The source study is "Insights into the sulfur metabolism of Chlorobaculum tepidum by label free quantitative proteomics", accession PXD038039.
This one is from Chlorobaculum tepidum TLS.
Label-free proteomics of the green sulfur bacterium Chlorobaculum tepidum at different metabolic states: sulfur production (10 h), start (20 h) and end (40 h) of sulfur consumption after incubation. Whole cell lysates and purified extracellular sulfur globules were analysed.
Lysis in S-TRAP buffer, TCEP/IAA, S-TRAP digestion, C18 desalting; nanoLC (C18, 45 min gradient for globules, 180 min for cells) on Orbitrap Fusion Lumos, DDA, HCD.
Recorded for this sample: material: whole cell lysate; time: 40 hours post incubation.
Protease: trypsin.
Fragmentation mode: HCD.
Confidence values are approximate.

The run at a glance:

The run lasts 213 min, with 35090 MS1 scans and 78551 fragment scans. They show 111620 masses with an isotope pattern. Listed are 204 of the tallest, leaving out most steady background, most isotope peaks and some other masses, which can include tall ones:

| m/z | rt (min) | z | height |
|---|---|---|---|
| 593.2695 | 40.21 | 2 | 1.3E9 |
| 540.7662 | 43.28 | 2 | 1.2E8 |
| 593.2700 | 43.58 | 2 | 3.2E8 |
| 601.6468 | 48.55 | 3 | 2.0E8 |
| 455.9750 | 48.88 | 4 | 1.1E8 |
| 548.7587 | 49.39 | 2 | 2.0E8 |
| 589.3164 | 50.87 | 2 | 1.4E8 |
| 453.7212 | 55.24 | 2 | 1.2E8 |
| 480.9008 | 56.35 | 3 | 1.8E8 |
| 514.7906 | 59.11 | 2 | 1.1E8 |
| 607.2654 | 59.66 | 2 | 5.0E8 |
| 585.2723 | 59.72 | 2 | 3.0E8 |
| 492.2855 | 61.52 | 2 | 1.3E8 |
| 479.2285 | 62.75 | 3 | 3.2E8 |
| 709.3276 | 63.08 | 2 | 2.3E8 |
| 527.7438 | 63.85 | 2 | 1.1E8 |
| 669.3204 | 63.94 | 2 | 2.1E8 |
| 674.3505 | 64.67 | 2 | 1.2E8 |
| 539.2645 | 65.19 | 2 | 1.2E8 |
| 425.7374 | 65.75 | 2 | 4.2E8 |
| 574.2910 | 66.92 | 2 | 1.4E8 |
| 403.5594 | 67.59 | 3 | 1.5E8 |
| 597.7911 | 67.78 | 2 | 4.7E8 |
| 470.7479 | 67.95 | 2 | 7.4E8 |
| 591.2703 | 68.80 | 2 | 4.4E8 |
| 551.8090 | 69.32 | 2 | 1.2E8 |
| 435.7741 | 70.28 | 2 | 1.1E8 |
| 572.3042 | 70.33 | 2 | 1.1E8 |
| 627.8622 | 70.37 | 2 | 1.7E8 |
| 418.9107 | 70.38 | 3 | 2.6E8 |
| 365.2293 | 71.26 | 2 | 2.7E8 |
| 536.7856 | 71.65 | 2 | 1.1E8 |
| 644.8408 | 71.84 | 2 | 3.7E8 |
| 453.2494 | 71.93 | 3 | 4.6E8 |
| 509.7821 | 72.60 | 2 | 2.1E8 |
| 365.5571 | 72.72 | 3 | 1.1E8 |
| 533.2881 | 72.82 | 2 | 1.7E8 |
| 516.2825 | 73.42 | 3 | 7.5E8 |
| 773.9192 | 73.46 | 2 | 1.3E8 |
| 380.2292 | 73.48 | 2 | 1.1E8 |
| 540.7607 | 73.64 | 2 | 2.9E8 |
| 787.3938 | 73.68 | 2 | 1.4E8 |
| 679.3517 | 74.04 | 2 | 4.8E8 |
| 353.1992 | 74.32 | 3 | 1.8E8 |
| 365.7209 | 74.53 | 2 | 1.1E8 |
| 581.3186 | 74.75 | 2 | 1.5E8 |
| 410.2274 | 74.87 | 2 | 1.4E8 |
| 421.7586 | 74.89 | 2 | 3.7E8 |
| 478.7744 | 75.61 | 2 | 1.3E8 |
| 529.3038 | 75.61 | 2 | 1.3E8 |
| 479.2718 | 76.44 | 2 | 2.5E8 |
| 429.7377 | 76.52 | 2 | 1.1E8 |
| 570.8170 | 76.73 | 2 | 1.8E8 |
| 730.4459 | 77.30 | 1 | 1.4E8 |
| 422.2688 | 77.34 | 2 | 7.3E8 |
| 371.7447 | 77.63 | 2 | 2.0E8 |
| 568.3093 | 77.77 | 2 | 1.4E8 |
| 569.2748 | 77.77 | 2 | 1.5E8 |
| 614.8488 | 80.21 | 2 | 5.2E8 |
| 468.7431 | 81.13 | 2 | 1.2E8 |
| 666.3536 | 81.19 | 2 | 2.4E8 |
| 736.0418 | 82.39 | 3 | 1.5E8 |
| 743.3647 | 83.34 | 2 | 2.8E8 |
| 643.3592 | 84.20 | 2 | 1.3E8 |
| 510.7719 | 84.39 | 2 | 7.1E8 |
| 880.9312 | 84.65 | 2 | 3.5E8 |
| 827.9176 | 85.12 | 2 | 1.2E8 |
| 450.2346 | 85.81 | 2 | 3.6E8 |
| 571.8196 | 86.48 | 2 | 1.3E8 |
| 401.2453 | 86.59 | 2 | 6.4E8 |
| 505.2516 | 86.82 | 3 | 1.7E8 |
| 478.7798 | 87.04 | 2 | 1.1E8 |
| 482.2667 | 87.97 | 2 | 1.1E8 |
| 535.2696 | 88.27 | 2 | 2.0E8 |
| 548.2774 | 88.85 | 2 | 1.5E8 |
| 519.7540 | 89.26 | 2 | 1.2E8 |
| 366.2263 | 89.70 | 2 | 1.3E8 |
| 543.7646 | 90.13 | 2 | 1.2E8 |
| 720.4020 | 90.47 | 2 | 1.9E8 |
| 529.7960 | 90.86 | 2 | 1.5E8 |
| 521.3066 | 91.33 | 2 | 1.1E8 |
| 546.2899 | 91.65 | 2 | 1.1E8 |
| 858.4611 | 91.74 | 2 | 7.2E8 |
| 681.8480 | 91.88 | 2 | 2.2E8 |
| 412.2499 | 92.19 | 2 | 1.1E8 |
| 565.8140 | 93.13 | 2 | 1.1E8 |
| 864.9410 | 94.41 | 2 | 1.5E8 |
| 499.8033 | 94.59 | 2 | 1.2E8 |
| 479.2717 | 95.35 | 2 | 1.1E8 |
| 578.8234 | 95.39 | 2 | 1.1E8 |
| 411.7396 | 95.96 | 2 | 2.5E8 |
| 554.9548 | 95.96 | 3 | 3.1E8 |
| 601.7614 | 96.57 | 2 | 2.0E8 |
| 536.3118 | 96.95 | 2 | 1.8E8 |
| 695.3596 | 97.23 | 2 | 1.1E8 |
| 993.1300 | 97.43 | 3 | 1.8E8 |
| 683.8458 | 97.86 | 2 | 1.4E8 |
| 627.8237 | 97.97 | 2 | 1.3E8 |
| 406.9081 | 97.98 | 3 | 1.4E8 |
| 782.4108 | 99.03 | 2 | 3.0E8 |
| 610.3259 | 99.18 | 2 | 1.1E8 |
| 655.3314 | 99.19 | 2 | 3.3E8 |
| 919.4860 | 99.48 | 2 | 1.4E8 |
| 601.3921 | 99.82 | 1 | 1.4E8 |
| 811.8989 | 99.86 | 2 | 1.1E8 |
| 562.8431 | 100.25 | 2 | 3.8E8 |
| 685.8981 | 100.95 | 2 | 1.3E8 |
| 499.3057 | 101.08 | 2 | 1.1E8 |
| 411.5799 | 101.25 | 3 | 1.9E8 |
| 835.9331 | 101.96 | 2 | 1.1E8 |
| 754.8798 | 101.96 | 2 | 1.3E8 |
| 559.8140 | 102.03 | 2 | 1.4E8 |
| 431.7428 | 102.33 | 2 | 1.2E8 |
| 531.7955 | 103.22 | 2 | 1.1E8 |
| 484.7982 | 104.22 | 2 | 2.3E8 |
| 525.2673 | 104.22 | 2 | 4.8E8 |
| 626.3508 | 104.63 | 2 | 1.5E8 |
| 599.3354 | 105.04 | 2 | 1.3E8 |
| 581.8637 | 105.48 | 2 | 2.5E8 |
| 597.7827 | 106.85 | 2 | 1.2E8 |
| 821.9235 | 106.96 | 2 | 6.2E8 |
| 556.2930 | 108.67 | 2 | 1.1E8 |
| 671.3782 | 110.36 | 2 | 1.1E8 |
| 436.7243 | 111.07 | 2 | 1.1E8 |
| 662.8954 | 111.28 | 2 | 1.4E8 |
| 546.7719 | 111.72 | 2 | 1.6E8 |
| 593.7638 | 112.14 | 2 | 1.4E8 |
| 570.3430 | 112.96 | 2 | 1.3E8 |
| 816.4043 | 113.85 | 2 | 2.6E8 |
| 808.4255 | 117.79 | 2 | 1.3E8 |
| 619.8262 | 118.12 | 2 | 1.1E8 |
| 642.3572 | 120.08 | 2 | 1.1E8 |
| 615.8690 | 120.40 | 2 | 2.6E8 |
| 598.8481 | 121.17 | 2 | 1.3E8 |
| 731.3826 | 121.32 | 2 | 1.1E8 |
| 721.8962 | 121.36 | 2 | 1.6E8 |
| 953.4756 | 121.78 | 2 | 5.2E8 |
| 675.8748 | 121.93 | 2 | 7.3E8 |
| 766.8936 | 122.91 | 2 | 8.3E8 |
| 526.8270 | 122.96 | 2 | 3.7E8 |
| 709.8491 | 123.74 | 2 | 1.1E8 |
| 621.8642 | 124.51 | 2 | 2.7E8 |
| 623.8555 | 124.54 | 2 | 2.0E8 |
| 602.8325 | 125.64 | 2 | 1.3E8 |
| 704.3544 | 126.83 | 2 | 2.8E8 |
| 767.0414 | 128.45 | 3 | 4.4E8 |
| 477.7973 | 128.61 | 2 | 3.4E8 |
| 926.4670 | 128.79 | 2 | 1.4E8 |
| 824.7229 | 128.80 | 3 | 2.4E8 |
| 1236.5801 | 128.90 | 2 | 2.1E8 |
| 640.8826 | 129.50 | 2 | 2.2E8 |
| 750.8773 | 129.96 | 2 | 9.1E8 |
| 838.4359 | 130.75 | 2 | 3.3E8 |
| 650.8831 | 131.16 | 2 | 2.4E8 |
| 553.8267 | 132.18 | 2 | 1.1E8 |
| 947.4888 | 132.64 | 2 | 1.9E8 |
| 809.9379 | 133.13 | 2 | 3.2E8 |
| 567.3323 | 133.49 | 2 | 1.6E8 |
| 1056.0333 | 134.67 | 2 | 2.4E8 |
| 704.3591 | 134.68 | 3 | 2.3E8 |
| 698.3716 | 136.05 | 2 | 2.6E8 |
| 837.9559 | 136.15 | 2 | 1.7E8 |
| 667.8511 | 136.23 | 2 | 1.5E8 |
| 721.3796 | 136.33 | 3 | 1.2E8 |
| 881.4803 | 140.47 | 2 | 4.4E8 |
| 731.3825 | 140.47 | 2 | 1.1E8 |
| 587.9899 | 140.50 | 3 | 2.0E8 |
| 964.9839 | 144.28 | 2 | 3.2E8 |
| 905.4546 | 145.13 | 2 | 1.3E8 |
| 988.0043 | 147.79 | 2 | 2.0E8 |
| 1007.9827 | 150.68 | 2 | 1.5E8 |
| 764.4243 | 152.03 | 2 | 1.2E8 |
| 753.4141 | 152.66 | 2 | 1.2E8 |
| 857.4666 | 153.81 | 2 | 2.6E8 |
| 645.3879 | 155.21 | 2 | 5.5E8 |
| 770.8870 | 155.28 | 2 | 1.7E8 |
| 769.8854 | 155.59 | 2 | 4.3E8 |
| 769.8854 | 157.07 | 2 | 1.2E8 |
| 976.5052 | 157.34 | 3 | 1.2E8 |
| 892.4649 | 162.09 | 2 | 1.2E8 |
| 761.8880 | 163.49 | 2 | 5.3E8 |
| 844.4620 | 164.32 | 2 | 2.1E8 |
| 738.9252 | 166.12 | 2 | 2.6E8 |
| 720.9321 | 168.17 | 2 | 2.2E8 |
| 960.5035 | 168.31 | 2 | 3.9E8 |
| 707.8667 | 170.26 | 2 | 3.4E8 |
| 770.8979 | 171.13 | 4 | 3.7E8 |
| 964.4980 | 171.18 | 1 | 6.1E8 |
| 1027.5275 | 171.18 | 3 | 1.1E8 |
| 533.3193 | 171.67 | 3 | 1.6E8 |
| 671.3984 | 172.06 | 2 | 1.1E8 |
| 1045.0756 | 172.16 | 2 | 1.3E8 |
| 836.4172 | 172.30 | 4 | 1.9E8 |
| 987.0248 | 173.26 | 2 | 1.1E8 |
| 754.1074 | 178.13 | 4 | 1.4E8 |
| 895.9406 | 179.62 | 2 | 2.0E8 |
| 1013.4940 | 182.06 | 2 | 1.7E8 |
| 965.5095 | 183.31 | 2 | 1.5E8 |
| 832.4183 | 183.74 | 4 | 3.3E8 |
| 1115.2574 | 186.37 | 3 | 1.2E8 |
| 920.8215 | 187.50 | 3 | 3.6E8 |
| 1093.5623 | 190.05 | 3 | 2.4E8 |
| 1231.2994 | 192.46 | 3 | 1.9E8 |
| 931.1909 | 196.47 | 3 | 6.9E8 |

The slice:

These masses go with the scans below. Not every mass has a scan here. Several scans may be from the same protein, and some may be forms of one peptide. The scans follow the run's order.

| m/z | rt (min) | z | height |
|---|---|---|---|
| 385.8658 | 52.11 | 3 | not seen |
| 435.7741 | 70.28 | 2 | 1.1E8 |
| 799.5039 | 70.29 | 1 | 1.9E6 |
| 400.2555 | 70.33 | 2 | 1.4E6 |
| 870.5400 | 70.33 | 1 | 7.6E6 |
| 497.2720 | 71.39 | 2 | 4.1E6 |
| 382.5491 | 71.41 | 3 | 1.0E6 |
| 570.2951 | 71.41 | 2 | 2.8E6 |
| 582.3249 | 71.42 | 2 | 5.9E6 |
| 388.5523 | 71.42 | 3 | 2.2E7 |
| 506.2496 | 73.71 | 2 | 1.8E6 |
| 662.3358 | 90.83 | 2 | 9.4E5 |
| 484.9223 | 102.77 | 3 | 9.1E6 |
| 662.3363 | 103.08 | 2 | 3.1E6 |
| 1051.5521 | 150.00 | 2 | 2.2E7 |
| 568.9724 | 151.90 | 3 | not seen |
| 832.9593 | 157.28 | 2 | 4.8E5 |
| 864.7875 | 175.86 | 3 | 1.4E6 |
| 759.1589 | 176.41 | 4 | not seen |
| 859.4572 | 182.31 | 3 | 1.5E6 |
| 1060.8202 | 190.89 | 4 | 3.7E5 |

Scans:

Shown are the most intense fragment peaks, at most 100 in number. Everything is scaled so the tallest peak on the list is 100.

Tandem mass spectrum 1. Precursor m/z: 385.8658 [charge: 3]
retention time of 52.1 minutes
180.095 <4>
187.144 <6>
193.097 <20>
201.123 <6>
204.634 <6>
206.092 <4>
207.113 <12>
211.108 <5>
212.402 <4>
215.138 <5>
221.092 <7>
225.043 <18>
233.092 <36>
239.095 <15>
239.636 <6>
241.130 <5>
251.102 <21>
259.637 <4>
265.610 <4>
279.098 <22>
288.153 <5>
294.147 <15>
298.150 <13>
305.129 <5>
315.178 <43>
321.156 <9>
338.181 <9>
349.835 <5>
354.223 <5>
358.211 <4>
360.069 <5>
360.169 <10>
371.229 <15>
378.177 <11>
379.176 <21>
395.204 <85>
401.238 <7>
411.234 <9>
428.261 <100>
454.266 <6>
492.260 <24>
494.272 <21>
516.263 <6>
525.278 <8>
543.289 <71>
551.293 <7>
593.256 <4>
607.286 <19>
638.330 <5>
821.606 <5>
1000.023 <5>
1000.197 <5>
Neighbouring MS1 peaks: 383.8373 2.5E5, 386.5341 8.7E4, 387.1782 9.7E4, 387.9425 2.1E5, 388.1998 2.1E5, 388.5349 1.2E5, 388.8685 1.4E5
Possible identities:
#1 KLEM[Oxidation]SGVGYR: almost certain, 99%
Source protein: Large ribosomal subunit protein uL6 (rplF, Q8KAI6)
Ion assignments: y2 (338.181), y3 (395.204), y4 (494.272), y5 (551.293), y6 (638.330), b3 (371.229), b4++ (259.637), y2-NH3 (321.156), y3-NH3 (378.177), b4-CH4SO (454.266), b5-H2O++ (294.147)

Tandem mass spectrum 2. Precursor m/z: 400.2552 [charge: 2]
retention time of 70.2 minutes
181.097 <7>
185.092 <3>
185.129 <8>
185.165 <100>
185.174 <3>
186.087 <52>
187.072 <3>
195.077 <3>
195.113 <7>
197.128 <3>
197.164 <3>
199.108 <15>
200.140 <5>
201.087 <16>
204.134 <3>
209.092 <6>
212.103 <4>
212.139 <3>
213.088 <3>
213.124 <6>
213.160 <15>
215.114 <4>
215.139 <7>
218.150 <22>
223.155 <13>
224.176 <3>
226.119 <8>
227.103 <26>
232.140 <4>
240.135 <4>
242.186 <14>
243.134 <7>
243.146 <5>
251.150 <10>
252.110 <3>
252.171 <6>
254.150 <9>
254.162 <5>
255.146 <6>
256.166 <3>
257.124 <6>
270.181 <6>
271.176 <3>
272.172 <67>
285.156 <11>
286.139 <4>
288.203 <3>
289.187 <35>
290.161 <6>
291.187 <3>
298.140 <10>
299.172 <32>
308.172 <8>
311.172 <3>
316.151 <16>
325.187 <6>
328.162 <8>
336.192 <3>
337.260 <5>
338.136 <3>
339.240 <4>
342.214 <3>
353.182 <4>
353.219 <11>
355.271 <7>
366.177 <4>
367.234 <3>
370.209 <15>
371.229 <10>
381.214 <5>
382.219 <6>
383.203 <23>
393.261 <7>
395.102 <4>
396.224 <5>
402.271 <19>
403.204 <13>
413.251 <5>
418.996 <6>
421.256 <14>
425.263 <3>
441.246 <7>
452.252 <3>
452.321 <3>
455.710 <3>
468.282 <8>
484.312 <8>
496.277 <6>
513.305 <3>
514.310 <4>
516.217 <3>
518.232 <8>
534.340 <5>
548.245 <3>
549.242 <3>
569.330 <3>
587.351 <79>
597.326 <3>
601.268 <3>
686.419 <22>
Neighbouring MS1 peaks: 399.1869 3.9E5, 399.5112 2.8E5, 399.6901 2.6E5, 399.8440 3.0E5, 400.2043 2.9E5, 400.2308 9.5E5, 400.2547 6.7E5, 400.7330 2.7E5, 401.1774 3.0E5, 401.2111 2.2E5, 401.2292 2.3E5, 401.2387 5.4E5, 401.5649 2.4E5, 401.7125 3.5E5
Possible identities:
#1 LVGQIAAK: almost certain, 99%
Source protein: Large ribosomal subunit protein uL6 (rplF, Q8KAI6)
Ion assignments: y2 (218.150), y3 (289.187), y4 (402.271), y6 (587.351), y7 (686.419), b2 (213.160), b3 (270.181), y2-H2O (200.140), y3-H2O (271.176), y5-NH3 (513.305), b3-H2O (252.171), b4-NH3 (381.214), a2 (185.165), a3 (242.186), int IAA (256.166), int VGQ (285.156), int GQI (299.172), int GQIA (370.209)

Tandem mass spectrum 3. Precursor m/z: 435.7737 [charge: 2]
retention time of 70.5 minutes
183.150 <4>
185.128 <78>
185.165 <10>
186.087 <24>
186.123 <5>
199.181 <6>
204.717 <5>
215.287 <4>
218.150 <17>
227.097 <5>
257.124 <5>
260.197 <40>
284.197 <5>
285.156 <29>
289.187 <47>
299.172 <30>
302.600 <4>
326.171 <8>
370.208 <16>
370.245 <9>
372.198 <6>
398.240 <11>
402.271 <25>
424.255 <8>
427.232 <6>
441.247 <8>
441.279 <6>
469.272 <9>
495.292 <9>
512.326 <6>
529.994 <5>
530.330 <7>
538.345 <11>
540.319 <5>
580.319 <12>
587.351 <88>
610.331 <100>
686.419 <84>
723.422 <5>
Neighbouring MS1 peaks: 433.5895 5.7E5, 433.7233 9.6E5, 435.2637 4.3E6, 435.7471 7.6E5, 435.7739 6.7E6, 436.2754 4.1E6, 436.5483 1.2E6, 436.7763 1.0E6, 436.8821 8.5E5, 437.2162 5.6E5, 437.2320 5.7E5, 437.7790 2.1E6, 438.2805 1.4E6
Compared with scan 2, this peptide measures about 71.04 Da heavier. The peaks in common include scan 2's y2, y3, y4, y6 and y7. Shifted by that mass: that scan's b2 to 284.197 (b3 here).
Possible identities:
#1 ALVGQIAAK: almost certain, 99%
Source protein: Large ribosomal subunit protein uL6 (rplF, Q8KAI6)
Ion assignments: y2 (218.150), y3 (289.187), y4 (402.271), y5 (530.330), y6 (587.351), y7 (686.419), b2 (185.128), b3 (284.197), b5 (469.272), a5 (441.279), int GQ (186.087), int VGQ (285.156), int GQI (299.172), int GQIA (370.208), int LVGQ (398.240)

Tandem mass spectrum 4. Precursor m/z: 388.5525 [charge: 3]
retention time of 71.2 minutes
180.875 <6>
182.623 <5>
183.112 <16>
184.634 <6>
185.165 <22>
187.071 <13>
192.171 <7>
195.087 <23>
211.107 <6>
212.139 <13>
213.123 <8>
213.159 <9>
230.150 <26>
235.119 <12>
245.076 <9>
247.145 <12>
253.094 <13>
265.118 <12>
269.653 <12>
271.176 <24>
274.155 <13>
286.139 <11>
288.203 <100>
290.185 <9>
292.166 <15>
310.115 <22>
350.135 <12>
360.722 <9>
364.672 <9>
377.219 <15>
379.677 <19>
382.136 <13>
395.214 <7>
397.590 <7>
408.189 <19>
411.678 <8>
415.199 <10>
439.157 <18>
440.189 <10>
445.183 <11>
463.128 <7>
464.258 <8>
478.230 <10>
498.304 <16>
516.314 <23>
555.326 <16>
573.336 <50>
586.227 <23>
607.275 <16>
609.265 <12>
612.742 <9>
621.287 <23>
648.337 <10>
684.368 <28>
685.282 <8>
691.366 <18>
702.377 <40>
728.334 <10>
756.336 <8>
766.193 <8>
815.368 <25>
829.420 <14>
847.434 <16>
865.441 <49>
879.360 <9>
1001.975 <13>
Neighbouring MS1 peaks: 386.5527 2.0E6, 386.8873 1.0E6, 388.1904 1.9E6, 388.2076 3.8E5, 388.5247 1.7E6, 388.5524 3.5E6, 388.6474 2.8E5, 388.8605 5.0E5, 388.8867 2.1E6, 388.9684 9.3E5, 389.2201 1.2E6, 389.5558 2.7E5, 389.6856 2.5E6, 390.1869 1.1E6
Possible identities:
#1 GIKYEGEVIR: almost certain, 99%
Source protein: Large ribosomal subunit protein uL6 (rplF, Q8KAI6)
Ion assignments: y2 (288.203), y4 (516.314), y5 (573.336), y6 (702.377), y7 (865.441), b6 (648.337), y2-NH3 (271.176), y4-H2O (498.304), y5-H2O (555.326), y6-H2O (684.368), y7-H2O (847.434), int GEV (286.139), int YEG (350.135), int KYEG (478.230)

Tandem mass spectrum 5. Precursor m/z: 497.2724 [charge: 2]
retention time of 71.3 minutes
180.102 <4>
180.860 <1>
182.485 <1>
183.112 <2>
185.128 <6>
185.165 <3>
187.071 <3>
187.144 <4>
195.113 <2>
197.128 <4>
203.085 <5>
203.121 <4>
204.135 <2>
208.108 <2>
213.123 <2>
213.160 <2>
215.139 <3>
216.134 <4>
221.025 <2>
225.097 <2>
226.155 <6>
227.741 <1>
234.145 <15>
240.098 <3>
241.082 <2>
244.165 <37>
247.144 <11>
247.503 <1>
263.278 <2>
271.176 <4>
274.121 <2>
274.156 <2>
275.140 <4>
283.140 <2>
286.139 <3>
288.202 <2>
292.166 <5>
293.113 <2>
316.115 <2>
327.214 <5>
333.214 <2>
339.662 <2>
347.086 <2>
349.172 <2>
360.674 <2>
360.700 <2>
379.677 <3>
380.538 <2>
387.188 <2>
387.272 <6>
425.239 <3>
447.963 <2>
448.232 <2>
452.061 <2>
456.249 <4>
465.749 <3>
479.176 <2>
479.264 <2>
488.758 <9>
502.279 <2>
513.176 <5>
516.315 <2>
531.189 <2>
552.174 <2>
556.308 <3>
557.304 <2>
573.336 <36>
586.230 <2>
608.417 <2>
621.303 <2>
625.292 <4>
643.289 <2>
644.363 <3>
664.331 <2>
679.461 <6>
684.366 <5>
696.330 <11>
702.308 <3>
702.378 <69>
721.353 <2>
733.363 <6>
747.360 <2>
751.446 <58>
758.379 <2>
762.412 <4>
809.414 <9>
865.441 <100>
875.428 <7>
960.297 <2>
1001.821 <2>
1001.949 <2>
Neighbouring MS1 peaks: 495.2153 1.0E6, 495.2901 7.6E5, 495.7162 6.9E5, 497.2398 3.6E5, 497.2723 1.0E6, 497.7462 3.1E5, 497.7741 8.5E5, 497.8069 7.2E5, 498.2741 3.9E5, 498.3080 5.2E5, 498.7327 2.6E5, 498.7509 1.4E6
Against scan 4, this peptide measures about 170.11 Da lighter. The two peak together, so the shorter may have broken off the longer in the ion source. Shared peaks include scan 4's y2, y4, y5, y6 and y7.
Possible identities:
#1 KYEGEVIR: almost certain, 99%
Source protein: Large ribosomal subunit protein uL6 (rplF, Q8KAI6)
Ion assignments: y2 (288.202), y3 (387.272), y4 (516.315), y5 (573.336), y6 (702.378), y7 (865.441), b2 (292.166), y2-NH3 (271.176), y5-NH3 (556.308), y6-H2O (684.366), b2-H2O (274.156), b2-NH3 (275.140), parent-NH3++ (488.758), int VI-CO (185.165), int EG (187.071), int VI (213.160), int GEV (286.139), int YE (293.113), int EGE (316.115), int YEGE (479.176)

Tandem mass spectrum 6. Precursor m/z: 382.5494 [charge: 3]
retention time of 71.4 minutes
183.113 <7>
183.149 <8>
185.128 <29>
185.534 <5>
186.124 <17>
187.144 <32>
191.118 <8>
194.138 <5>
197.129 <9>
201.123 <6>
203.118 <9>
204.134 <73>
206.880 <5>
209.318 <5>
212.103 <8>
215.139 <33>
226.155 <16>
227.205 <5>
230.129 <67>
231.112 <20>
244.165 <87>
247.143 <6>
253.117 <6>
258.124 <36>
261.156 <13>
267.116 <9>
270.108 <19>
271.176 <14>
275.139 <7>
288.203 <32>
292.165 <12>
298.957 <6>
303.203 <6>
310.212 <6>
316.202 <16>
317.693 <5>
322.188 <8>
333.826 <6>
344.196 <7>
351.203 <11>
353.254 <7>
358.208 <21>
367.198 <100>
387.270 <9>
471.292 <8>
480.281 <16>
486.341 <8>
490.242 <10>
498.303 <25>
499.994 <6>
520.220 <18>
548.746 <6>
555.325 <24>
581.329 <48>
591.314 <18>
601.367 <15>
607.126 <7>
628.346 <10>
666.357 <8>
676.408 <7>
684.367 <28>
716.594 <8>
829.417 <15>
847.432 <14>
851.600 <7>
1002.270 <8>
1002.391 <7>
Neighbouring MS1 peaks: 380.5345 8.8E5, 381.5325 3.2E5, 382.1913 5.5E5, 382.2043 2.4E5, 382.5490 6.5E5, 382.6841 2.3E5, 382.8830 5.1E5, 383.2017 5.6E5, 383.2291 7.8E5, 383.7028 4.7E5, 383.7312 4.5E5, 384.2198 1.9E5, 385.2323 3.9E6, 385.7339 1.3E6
Relative to scan 4, this peptide measures about 18.01 Da lighter. Shared peaks include scan 4's y2. Shifted by that mass: scan 4's y4 to 498.303, y5 to 555.325, y6 to 684.367, y7 to 847.432.
Possible identities:
#1 GIKYEGE[Dehydrated]VIR: highly likely, 90%
Source protein: Large ribosomal subunit protein uL6 (rplF, Q8KAI6)
Ion assignments: y2 (288.203), y3 (387.270), y3++ (194.138), y4 (498.303), y5 (555.325), y6 (684.367), y7 (847.432), b5 (591.314), y2-NH3 (271.176), y6-H2O (666.357), y7-H2O (829.417)

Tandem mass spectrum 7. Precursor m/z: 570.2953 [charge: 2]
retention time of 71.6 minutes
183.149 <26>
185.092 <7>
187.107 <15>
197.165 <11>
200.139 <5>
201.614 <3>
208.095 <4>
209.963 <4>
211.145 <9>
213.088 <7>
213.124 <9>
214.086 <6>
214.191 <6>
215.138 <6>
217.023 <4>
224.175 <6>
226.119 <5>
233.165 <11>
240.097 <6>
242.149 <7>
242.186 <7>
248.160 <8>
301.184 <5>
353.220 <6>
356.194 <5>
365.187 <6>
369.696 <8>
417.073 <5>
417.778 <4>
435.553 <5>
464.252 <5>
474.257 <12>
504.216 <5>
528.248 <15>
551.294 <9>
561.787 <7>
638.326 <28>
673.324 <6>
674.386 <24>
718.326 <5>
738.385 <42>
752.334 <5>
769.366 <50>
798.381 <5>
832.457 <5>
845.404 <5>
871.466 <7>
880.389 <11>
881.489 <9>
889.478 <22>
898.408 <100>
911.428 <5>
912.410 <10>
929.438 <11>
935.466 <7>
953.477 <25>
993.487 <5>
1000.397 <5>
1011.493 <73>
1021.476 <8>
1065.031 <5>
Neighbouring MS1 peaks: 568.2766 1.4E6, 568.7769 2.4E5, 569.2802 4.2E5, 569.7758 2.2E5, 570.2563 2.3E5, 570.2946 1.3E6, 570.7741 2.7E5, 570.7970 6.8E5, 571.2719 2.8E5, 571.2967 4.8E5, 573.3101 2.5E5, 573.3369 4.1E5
Possible identities:
#1 KLEMSGVGYR: almost certain, 98%
Source protein: Large ribosomal subunit protein uL6 (rplF, Q8KAI6)
Ion assignments: y5 (551.294), y6 (638.326), y7 (769.366), y8 (898.408), y9 (1011.493), b2 (242.186), y7-NH3 (752.334), y9-H2O (993.487), b2-H2O (224.175), b3-H2O (353.220), a2 (214.191), parent-NH3++ (561.787)

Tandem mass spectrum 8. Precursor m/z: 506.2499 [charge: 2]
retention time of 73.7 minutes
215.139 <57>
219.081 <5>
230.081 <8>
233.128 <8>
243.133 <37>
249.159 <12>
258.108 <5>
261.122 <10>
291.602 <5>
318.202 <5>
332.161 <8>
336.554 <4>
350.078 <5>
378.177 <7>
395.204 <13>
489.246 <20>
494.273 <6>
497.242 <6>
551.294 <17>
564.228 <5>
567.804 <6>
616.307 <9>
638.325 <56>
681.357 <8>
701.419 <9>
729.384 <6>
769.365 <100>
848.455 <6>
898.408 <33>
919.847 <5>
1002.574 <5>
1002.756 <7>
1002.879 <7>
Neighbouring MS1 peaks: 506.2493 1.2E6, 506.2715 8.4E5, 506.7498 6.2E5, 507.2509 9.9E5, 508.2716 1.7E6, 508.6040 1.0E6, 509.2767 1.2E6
Relative to scan 7, this peptide measures about 128.09 Da lighter. Recurring here: scan 7's y5, y6, y7 and y8.
Possible identities:
#1 LEMSGVGYR: almost certain, 99%
Source protein: Large ribosomal subunit protein uL6 (rplF, Q8KAI6)
Ion assignments: y3 (395.204), y4 (494.273), y5 (551.294), y6 (638.325), y7 (769.365), y8 (898.408), b2 (243.133), y3-NH3 (378.177), a2 (215.139), parent-H2O++ (497.242), int MS (219.081)

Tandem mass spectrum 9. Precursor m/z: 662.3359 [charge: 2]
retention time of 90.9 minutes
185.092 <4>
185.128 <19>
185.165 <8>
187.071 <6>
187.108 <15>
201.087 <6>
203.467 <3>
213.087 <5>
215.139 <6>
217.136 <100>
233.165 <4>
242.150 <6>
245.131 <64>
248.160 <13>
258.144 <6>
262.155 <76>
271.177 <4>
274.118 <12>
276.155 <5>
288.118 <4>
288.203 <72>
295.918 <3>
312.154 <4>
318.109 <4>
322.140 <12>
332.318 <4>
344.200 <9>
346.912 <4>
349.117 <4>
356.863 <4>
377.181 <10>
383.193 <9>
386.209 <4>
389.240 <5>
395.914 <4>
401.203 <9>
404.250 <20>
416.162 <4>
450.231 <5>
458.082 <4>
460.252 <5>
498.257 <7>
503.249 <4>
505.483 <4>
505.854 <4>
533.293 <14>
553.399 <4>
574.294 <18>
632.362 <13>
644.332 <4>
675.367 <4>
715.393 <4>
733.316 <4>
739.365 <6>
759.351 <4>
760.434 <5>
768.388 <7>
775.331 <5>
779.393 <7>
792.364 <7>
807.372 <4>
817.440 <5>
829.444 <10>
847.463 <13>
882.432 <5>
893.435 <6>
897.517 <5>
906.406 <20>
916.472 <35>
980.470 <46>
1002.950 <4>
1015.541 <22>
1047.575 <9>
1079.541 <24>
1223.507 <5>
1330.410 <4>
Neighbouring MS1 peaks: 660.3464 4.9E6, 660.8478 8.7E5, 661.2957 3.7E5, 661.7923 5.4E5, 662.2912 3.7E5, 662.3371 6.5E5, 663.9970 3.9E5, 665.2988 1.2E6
Possible identities:
#1 MLVSNM[Oxidation]VEGVTK: almost certain, 99%
Source protein: Large ribosomal subunit protein uL6 (rplF, Q8KAI6)
Ion assignments: y2 (248.160), y4 (404.250), y5 (533.293), y6 (632.362), y7 (779.393), y8 (893.435), y9 (980.470), y10 (1079.541), b2 (245.131), b3 (344.200), y7-CH4SO (715.393), y8-CH4SO (829.444), y9-CH4SO (916.472), y10-CH4SO (1015.541), a2 (217.136), int GVT (258.144), int SNM[Oxidation] (349.117)

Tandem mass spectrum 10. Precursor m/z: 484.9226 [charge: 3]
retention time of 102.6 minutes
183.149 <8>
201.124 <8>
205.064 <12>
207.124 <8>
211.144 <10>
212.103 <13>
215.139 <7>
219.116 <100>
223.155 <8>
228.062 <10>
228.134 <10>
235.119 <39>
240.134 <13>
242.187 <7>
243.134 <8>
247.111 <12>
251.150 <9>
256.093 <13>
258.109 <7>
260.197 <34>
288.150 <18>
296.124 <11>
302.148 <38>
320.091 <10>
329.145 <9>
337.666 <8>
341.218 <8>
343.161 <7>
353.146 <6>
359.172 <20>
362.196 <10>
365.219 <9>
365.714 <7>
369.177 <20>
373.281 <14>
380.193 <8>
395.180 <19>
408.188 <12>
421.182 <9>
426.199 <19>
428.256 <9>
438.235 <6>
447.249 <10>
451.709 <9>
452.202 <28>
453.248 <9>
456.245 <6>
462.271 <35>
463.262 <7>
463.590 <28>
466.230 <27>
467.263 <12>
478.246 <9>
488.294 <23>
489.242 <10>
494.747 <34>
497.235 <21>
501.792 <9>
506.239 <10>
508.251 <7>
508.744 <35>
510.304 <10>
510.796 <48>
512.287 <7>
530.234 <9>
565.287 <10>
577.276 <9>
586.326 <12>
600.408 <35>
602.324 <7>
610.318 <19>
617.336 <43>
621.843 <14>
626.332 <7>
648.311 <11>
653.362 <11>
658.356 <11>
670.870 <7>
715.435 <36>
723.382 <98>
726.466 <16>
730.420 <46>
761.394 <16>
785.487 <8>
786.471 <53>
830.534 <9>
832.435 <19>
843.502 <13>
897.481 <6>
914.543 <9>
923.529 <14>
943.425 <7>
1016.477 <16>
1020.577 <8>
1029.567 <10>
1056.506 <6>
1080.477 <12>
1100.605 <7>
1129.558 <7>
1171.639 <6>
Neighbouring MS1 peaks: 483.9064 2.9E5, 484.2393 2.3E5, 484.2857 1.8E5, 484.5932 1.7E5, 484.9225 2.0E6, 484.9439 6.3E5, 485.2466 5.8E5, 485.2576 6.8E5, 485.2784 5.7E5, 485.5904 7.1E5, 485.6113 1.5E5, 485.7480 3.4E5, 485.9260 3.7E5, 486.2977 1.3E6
Possible identities: no reliable match
Some peaks fit a peptide that may have been co-isolated: IPAAADAILEANRK (3+, m/z 484.94): b2 (211.144), y4 (488.294), b7 (610.318), y5 (617.336), y6 (730.420), y7 (843.502), y8 (914.543), y9 (1029.567), y10 (1100.605), y11 (1171.639)

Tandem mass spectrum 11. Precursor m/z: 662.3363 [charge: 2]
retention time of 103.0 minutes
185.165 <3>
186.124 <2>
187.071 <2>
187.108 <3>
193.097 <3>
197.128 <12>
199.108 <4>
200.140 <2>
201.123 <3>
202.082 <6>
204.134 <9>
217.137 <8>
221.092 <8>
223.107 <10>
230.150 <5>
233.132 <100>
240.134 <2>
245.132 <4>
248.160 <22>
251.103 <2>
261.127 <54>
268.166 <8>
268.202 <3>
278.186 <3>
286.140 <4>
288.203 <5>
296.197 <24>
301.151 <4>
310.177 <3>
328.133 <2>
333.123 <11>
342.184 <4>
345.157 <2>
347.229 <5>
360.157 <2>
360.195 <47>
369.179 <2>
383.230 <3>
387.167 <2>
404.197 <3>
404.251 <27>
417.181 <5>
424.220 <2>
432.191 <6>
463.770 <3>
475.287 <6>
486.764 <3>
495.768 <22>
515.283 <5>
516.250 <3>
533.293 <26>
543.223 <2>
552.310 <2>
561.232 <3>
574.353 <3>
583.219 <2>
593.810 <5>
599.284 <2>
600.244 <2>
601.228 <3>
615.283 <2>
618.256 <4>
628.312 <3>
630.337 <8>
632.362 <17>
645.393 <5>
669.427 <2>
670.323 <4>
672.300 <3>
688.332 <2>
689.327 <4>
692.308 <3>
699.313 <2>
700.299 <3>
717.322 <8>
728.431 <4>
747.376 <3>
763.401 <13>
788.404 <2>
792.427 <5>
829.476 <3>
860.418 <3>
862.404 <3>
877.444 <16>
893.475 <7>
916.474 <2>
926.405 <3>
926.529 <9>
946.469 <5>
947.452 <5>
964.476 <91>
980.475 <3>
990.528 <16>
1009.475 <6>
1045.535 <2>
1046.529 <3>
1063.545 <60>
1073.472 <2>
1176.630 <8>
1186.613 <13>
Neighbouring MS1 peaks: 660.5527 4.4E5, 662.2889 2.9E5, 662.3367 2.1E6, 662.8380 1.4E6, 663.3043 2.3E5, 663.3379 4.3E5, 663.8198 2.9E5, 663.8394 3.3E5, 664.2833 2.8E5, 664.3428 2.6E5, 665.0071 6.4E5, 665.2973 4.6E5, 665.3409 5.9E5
Same precursor as scan 9, but 12 min later. A modification may sit on another residue here, which would move the fragments between the two sites. Recurring here: scan 9's y2, y4, y5 and y6.
Possible identities:
#1 M[Oxidation]LVSNMVEGVTK: almost certain, 99%
Source protein: Large ribosomal subunit protein uL6 (rplF, Q8KAI6)
Ion assignments: y2 (248.160), y3 (347.229), y4 (404.251), y5 (533.293), y6 (632.362), y7 (763.401), y8 (877.444), y9 (964.476), y10 (1063.545), y11 (1176.630), b2 (261.127), b3 (360.195), b6 (692.308), y2-H2O (230.150), y5-H2O (515.283), y8-NH3 (860.418), y9-H2O (946.469), y9-NH3 (947.452), y10-H2O (1045.535), b2-CH4SO (197.128), b3-CH4SO (296.197), b3-H2O (342.184), b4-CH4SO (383.230), b6-CH4SO (628.312), a2 (233.132), parent-CH4SO++ (630.337), int EG (187.071), int VS (187.108), int VT (201.123), int SN (202.082), int VEG (286.140), int VSN (301.151), int SNM (333.123), int NMV (345.157), int MVE (360.157), int MVEG (417.181), int VSNM (432.191)

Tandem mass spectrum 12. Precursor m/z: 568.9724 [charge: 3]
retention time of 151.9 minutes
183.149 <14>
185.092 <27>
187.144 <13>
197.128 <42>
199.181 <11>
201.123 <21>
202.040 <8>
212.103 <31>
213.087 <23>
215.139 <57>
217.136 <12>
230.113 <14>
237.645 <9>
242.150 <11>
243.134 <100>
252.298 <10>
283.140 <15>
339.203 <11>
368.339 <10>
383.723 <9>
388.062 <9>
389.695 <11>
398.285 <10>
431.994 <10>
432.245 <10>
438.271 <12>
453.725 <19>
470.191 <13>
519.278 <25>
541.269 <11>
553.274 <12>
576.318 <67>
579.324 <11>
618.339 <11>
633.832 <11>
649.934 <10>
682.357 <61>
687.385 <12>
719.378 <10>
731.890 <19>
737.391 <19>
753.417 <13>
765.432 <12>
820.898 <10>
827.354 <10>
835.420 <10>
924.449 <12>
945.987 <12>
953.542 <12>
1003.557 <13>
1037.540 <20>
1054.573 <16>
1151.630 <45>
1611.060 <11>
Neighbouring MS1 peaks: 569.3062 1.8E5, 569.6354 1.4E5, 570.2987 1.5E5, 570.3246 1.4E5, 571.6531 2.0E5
Possible identities:
#1 IEVPDPTTVLVSGIDK with a sodium ion in place of a proton (+21.982 Da) (unlocalised): highly likely, 90%
Source protein: Large ribosomal subunit protein uL6 (rplF, Q8KAI6)
Ion assignments: y5 (541.269), y7 (753.417), y9 (953.542), y10 (1054.573), y11 (1151.630), y11++ (576.318), y12++ (633.832), y13++ (682.357), y14++ (731.890), b2 (243.134), y10-NH3 (1037.540), y10-NH3++ (519.278), b8-H2O (835.420), a2 (215.139), int PD-CO (185.092), int VP (197.128), int TV (201.123), int PD (213.087)

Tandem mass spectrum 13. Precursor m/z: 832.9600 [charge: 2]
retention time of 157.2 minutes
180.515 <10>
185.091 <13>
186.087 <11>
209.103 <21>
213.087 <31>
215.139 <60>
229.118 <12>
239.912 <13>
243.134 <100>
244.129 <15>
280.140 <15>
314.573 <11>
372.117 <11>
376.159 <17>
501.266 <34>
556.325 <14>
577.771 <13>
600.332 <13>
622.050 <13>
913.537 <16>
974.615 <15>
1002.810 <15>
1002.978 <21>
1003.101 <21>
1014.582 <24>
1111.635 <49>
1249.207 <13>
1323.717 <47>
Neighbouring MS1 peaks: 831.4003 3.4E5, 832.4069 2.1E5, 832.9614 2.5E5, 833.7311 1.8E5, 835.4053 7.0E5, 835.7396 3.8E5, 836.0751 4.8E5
Relative to scan 12, this peptide measures about 39.99 Da lighter. Shared peaks include that scan's b2. Moved by the same mass, divided by the ion's charge: that scan's y5 to 501.266, y9 to 913.537, y10 to 1014.582, y11 to 1111.635, y11++ to 556.325.
Possible identities:
#1 IEVPDPTTVLVSGID[Dehydrated]K: more likely than not, 75%
#2 IEVPDPTTVLVS[Dehydrated]GIDK: less likely, 10%
These differ only in where the modification sits.
Source protein: Large ribosomal subunit protein uL6 (rplF, Q8KAI6)
Ion assignments, taking the likeliest candidate: y2 (244.129), y5 (501.266), y6 (600.332), y9 (913.537), y10 (1014.582), y11 (1111.635), y11++ (556.325), y13 (1323.717), b2 (243.134), a2 (215.139), int PD-CO (185.091), int PD (213.087), int EV (229.118)

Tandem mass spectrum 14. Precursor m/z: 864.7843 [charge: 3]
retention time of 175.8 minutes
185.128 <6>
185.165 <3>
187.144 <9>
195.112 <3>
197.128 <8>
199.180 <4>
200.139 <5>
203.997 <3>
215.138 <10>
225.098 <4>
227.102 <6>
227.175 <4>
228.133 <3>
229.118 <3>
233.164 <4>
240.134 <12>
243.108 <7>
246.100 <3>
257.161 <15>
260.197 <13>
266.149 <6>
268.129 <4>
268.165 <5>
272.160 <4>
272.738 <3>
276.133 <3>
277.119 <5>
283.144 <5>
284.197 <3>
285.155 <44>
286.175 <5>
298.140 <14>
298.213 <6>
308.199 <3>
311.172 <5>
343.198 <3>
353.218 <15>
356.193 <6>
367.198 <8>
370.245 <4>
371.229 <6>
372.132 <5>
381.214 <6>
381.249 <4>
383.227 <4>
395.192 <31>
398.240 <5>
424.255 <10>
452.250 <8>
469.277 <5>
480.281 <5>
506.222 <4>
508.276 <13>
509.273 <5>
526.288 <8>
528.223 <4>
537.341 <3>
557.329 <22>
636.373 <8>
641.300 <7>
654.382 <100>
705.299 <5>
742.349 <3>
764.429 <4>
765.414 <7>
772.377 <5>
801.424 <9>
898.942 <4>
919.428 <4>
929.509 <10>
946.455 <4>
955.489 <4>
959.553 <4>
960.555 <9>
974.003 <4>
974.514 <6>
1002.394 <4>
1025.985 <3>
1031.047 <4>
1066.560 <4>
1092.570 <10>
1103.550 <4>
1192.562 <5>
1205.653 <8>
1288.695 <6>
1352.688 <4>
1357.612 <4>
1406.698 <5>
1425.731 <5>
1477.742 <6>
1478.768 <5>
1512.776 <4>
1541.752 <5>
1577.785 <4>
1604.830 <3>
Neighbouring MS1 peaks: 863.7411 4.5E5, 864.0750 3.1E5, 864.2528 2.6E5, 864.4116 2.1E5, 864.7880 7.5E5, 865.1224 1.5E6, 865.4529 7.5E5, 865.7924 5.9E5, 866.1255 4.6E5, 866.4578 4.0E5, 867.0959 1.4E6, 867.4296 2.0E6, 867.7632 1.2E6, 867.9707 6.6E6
Possible identities:
#1 GNLLALTLGYSHM[Oxidation]IYFQPPAEIK: highly likely, 90%
Source protein: Large ribosomal subunit protein uL6 (rplF, Q8KAI6)
Ion assignments: y2 (260.197), y5 (557.329), y6 (654.382), y8 (929.509), y9 (1092.570), y10 (1205.653), y11 (1352.688), y15++ (898.942), b3 (285.155), b4 (398.240), b5 (469.277), y3-H2O (371.229), y6-H2O (636.373), y7-H2O (764.429), y7-NH3 (765.414), y11-CH4SO (1288.695), y13-CH4SO (1512.776), b3-NH3 (268.129), b4-NH3 (381.214), b5-NH3 (452.250), a3 (257.161), a4 (370.245), int LA (185.128), int LT-CO (187.144), int PP (195.112), int LT-H2O (197.128), int LL-CO (199.180), int NL-CO (200.139), int LT (215.138), int SH (225.098), int LL (227.175), int NL (228.133), int PPA (266.149), int ALT-H2O (268.165), int TLG (272.160), int FQ (276.133), int ALT (286.175), int PAE (298.140), int LLA (298.213), int SHM[Oxidation] (372.132), int PPAE (395.192), int PPAEI (508.276)

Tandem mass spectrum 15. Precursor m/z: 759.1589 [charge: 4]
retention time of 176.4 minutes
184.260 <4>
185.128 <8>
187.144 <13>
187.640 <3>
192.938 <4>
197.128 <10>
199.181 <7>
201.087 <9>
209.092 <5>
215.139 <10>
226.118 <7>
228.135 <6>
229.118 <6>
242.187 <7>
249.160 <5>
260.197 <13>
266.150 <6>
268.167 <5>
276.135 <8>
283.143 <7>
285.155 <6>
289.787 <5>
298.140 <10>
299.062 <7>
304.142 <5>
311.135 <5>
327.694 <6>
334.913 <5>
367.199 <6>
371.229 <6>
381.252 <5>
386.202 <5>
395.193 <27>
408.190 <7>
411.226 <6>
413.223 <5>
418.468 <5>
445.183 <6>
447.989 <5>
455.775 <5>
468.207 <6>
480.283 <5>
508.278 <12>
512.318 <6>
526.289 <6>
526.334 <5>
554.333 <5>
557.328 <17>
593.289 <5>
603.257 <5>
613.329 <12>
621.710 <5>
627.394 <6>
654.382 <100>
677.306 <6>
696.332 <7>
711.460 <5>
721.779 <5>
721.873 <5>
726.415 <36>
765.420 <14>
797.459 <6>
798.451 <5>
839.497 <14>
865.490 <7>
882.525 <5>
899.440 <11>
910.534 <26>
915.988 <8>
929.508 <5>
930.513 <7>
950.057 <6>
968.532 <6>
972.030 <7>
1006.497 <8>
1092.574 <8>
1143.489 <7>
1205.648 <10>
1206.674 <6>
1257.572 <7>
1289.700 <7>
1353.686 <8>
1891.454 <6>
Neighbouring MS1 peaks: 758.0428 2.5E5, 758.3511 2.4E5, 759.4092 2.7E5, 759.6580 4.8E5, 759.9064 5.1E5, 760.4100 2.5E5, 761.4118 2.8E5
Relative to scan 14, this peptide measures about 441.28 Da heavier. Recurring here: that scan's y2, y5, y6, y8, y9 and y10. Moved by the same mass: scan 14's b3 to 726.415 (b7 here), b4 to 839.497 (b8 here), b5 to 910.534 (b9 here).
Possible identities:
#1 AELKGNLLALTLGYSHM[Oxidation]IYFQPPAEIK: highly likely, 90%
Source protein: Large ribosomal subunit protein uL6 (rplF, Q8KAI6)
Ion assignments: y2 (260.197), y5 (557.328), y6 (654.382), y6++ (327.694), y8 (929.508), y9 (1092.574), y10 (1205.648), b2 (201.087), b6 (613.329), b7 (726.415), b8 (839.497), b9 (910.534), b9++ (455.775), b10++ (512.318), y2-H2O (242.187), y3-H2O (371.229), y7-NH3 (765.420), int PPA (266.150), int GNL (285.155), int PAE (298.140), int PPAE (395.193), int PAEI (411.226), int GYSH (445.183), int PPAEI (508.278)

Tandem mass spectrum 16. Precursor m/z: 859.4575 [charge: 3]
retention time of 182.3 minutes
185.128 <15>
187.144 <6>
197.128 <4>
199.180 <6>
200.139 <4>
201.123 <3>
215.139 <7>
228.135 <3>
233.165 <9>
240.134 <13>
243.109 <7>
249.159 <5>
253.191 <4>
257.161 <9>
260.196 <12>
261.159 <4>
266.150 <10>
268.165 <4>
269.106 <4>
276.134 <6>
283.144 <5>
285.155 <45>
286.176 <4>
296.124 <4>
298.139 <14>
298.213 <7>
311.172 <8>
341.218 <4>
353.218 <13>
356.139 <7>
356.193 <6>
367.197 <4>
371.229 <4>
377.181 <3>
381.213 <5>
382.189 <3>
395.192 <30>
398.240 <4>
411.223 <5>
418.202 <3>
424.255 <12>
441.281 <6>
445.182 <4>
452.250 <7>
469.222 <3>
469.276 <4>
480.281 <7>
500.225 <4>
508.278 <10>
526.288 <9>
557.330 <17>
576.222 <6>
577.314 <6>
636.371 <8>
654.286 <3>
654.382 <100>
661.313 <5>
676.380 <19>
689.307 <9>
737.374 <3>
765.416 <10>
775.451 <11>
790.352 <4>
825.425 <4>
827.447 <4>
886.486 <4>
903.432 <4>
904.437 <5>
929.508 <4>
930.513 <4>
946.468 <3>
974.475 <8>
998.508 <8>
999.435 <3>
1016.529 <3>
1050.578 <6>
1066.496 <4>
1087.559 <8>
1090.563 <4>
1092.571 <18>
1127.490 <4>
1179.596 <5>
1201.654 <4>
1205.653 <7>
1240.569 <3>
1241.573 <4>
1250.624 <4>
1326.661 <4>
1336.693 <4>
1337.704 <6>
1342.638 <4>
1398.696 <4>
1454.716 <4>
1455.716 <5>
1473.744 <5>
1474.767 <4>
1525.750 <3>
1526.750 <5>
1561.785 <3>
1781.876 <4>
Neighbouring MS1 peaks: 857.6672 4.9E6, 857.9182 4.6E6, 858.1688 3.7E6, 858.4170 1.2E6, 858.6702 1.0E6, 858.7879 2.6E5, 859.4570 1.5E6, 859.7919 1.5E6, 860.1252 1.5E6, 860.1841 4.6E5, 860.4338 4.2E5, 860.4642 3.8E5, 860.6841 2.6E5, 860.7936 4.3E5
Relative to scan 14, the neutral mass is about 15.98 Da lighter. The peaks in common include scan 14's b4, b5, y2, y5, y6, y8, y9 and y10. Shifted by that mass: scan 14's y11 to 1336.693.
Possible identities:
#1 GNLLALTLGYSHMIYFQPPAEIK: almost certain, 98%
Source protein: Large ribosomal subunit protein uL6 (rplF, Q8KAI6)
Ion assignments: y2 (260.196), y5 (557.330), y6 (654.382), y8 (929.508), y9 (1092.571), y10 (1205.653), y11 (1336.693), y12 (1473.744), y12++ (737.374), b3 (285.155), b4 (398.240), b5 (469.276), y3-H2O (371.229), y6-H2O (636.371), y7-NH3 (765.416), b4-NH3 (381.213), b5-NH3 (452.250), a3 (257.161), a5 (441.281), int PPA (266.150), int ALT-H2O (268.165), int ALT (286.176), int PAE (298.139), int LLA (298.213), int NLL (341.218), int SHM (356.139), int HMI (382.189), int PPAE (395.192), int PAEI (411.223), int GYSH (445.182), int SHMI (469.222), int PPAEI (508.278), y8 isotope (930.513), y11 isotope (1337.704)

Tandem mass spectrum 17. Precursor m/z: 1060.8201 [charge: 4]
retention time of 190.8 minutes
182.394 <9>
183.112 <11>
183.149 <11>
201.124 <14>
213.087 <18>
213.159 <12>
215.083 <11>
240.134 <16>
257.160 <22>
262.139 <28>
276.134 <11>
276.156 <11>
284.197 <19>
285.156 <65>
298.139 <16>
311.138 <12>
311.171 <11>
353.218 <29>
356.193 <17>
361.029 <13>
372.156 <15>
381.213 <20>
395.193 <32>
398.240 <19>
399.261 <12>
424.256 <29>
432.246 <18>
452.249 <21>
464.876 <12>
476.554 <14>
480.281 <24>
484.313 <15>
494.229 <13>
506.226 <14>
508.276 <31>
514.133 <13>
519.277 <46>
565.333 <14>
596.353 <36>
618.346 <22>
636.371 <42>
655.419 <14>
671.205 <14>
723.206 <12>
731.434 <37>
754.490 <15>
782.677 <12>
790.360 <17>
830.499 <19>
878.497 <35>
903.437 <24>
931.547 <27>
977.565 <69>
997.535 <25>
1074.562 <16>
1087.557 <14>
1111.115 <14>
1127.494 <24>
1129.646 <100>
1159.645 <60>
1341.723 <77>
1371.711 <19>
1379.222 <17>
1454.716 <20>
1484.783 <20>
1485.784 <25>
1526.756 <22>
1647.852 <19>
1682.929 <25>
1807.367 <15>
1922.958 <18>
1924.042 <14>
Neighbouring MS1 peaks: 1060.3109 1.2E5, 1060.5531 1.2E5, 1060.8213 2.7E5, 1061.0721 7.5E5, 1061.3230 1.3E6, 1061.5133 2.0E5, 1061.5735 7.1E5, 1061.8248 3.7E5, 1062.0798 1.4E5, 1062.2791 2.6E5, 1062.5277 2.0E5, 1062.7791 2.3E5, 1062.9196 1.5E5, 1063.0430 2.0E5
Possible identities:
#1 GNLLALTLGYSHMIYFQPPAEIKIEVPDPTTVLVSGIDK: highly likely, 90%
Source protein: Large ribosomal subunit protein uL6 (rplF, Q8KAI6)
Ion assignments: y2 (262.139), y4 (432.246), y5 (519.277), y6 (618.346), y7 (731.434), y8 (830.499), y9 (931.547), y11 (1129.646), y11++ (565.333), y13 (1341.723), y16 (1682.929), y21++ (1111.115), y22++ (1159.645), b3 (285.156), b4 (398.240), b13 (1371.711), b14 (1484.783), b15 (1647.852), b4-NH3 (381.213), b5-NH3 (452.249), a3 (257.160), int TV-H2O (183.112), int TV (201.124), int PD (213.087), int VL (213.159), int FQ (276.134), int PAE (298.139), int YF (311.138), int PPAE (395.193), int LALT (399.261), int EIKI (484.313), int PPAEI (508.276), int PPAEIK (636.371), b14 isotope (1485.784)

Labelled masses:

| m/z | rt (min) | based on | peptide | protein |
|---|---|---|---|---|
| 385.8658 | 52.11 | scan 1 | KLEM[Oxidation]SGVGYR | rplF |
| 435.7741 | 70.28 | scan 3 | ALVGQIAAK | rplF |
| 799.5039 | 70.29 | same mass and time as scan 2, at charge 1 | LVGQIAAK | rplF |
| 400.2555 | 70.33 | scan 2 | LVGQIAAK | rplF |
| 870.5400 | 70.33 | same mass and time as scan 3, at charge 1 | ALVGQIAAK | rplF |
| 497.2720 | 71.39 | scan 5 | KYEGEVIR | rplF |
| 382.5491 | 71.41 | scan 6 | GIKYEGE[Dehydrated]VIR | rplF |
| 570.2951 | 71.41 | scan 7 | KLEMSGVGYR | rplF |
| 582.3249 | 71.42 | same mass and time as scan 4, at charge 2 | GIKYEGEVIR | rplF |
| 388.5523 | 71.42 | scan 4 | GIKYEGEVIR | rplF |
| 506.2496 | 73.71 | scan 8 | LEMSGVGYR | rplF |
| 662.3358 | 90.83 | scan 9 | MLVSNM[Oxidation]VEGVTK | rplF |
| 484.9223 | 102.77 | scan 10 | unknown | - |
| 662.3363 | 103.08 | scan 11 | M[Oxidation]LVSNMVEGVTK | rplF |
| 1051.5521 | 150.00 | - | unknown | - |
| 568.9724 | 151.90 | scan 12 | IEVPDPTTVLVSGIDK and a sodium ion in place of a proton (+21.982 Da), position not fixed by the fragments | rplF |
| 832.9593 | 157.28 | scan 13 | IEVPDPTTVLVSGID[Dehydrated]K (site uncertain) | rplF |
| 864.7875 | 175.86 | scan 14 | GNLLALTLGYSHM[Oxidation]IYFQPPAEIK | rplF |
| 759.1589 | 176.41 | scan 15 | AELKGNLLALTLGYSHM[Oxidation]IYFQPPAEIK | rplF |
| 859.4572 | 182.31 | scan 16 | GNLLALTLGYSHMIYFQPPAEIK | rplF |
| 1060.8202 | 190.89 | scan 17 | GNLLALTLGYSHMIYFQPPAEIKIEVPDPTTVLVSGIDK | rplF |

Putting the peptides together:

- Scans 1, 2, 3, 4, 5, 6, 7, 8, 9, 11, 12, 13, 14, 15, 16 and 17: 11 peptides of Large ribosomal subunit protein uL6 (rplF, Q8KAI6). These scans cover residues 70-81, 86-147 and 161-170 of its 179 residues.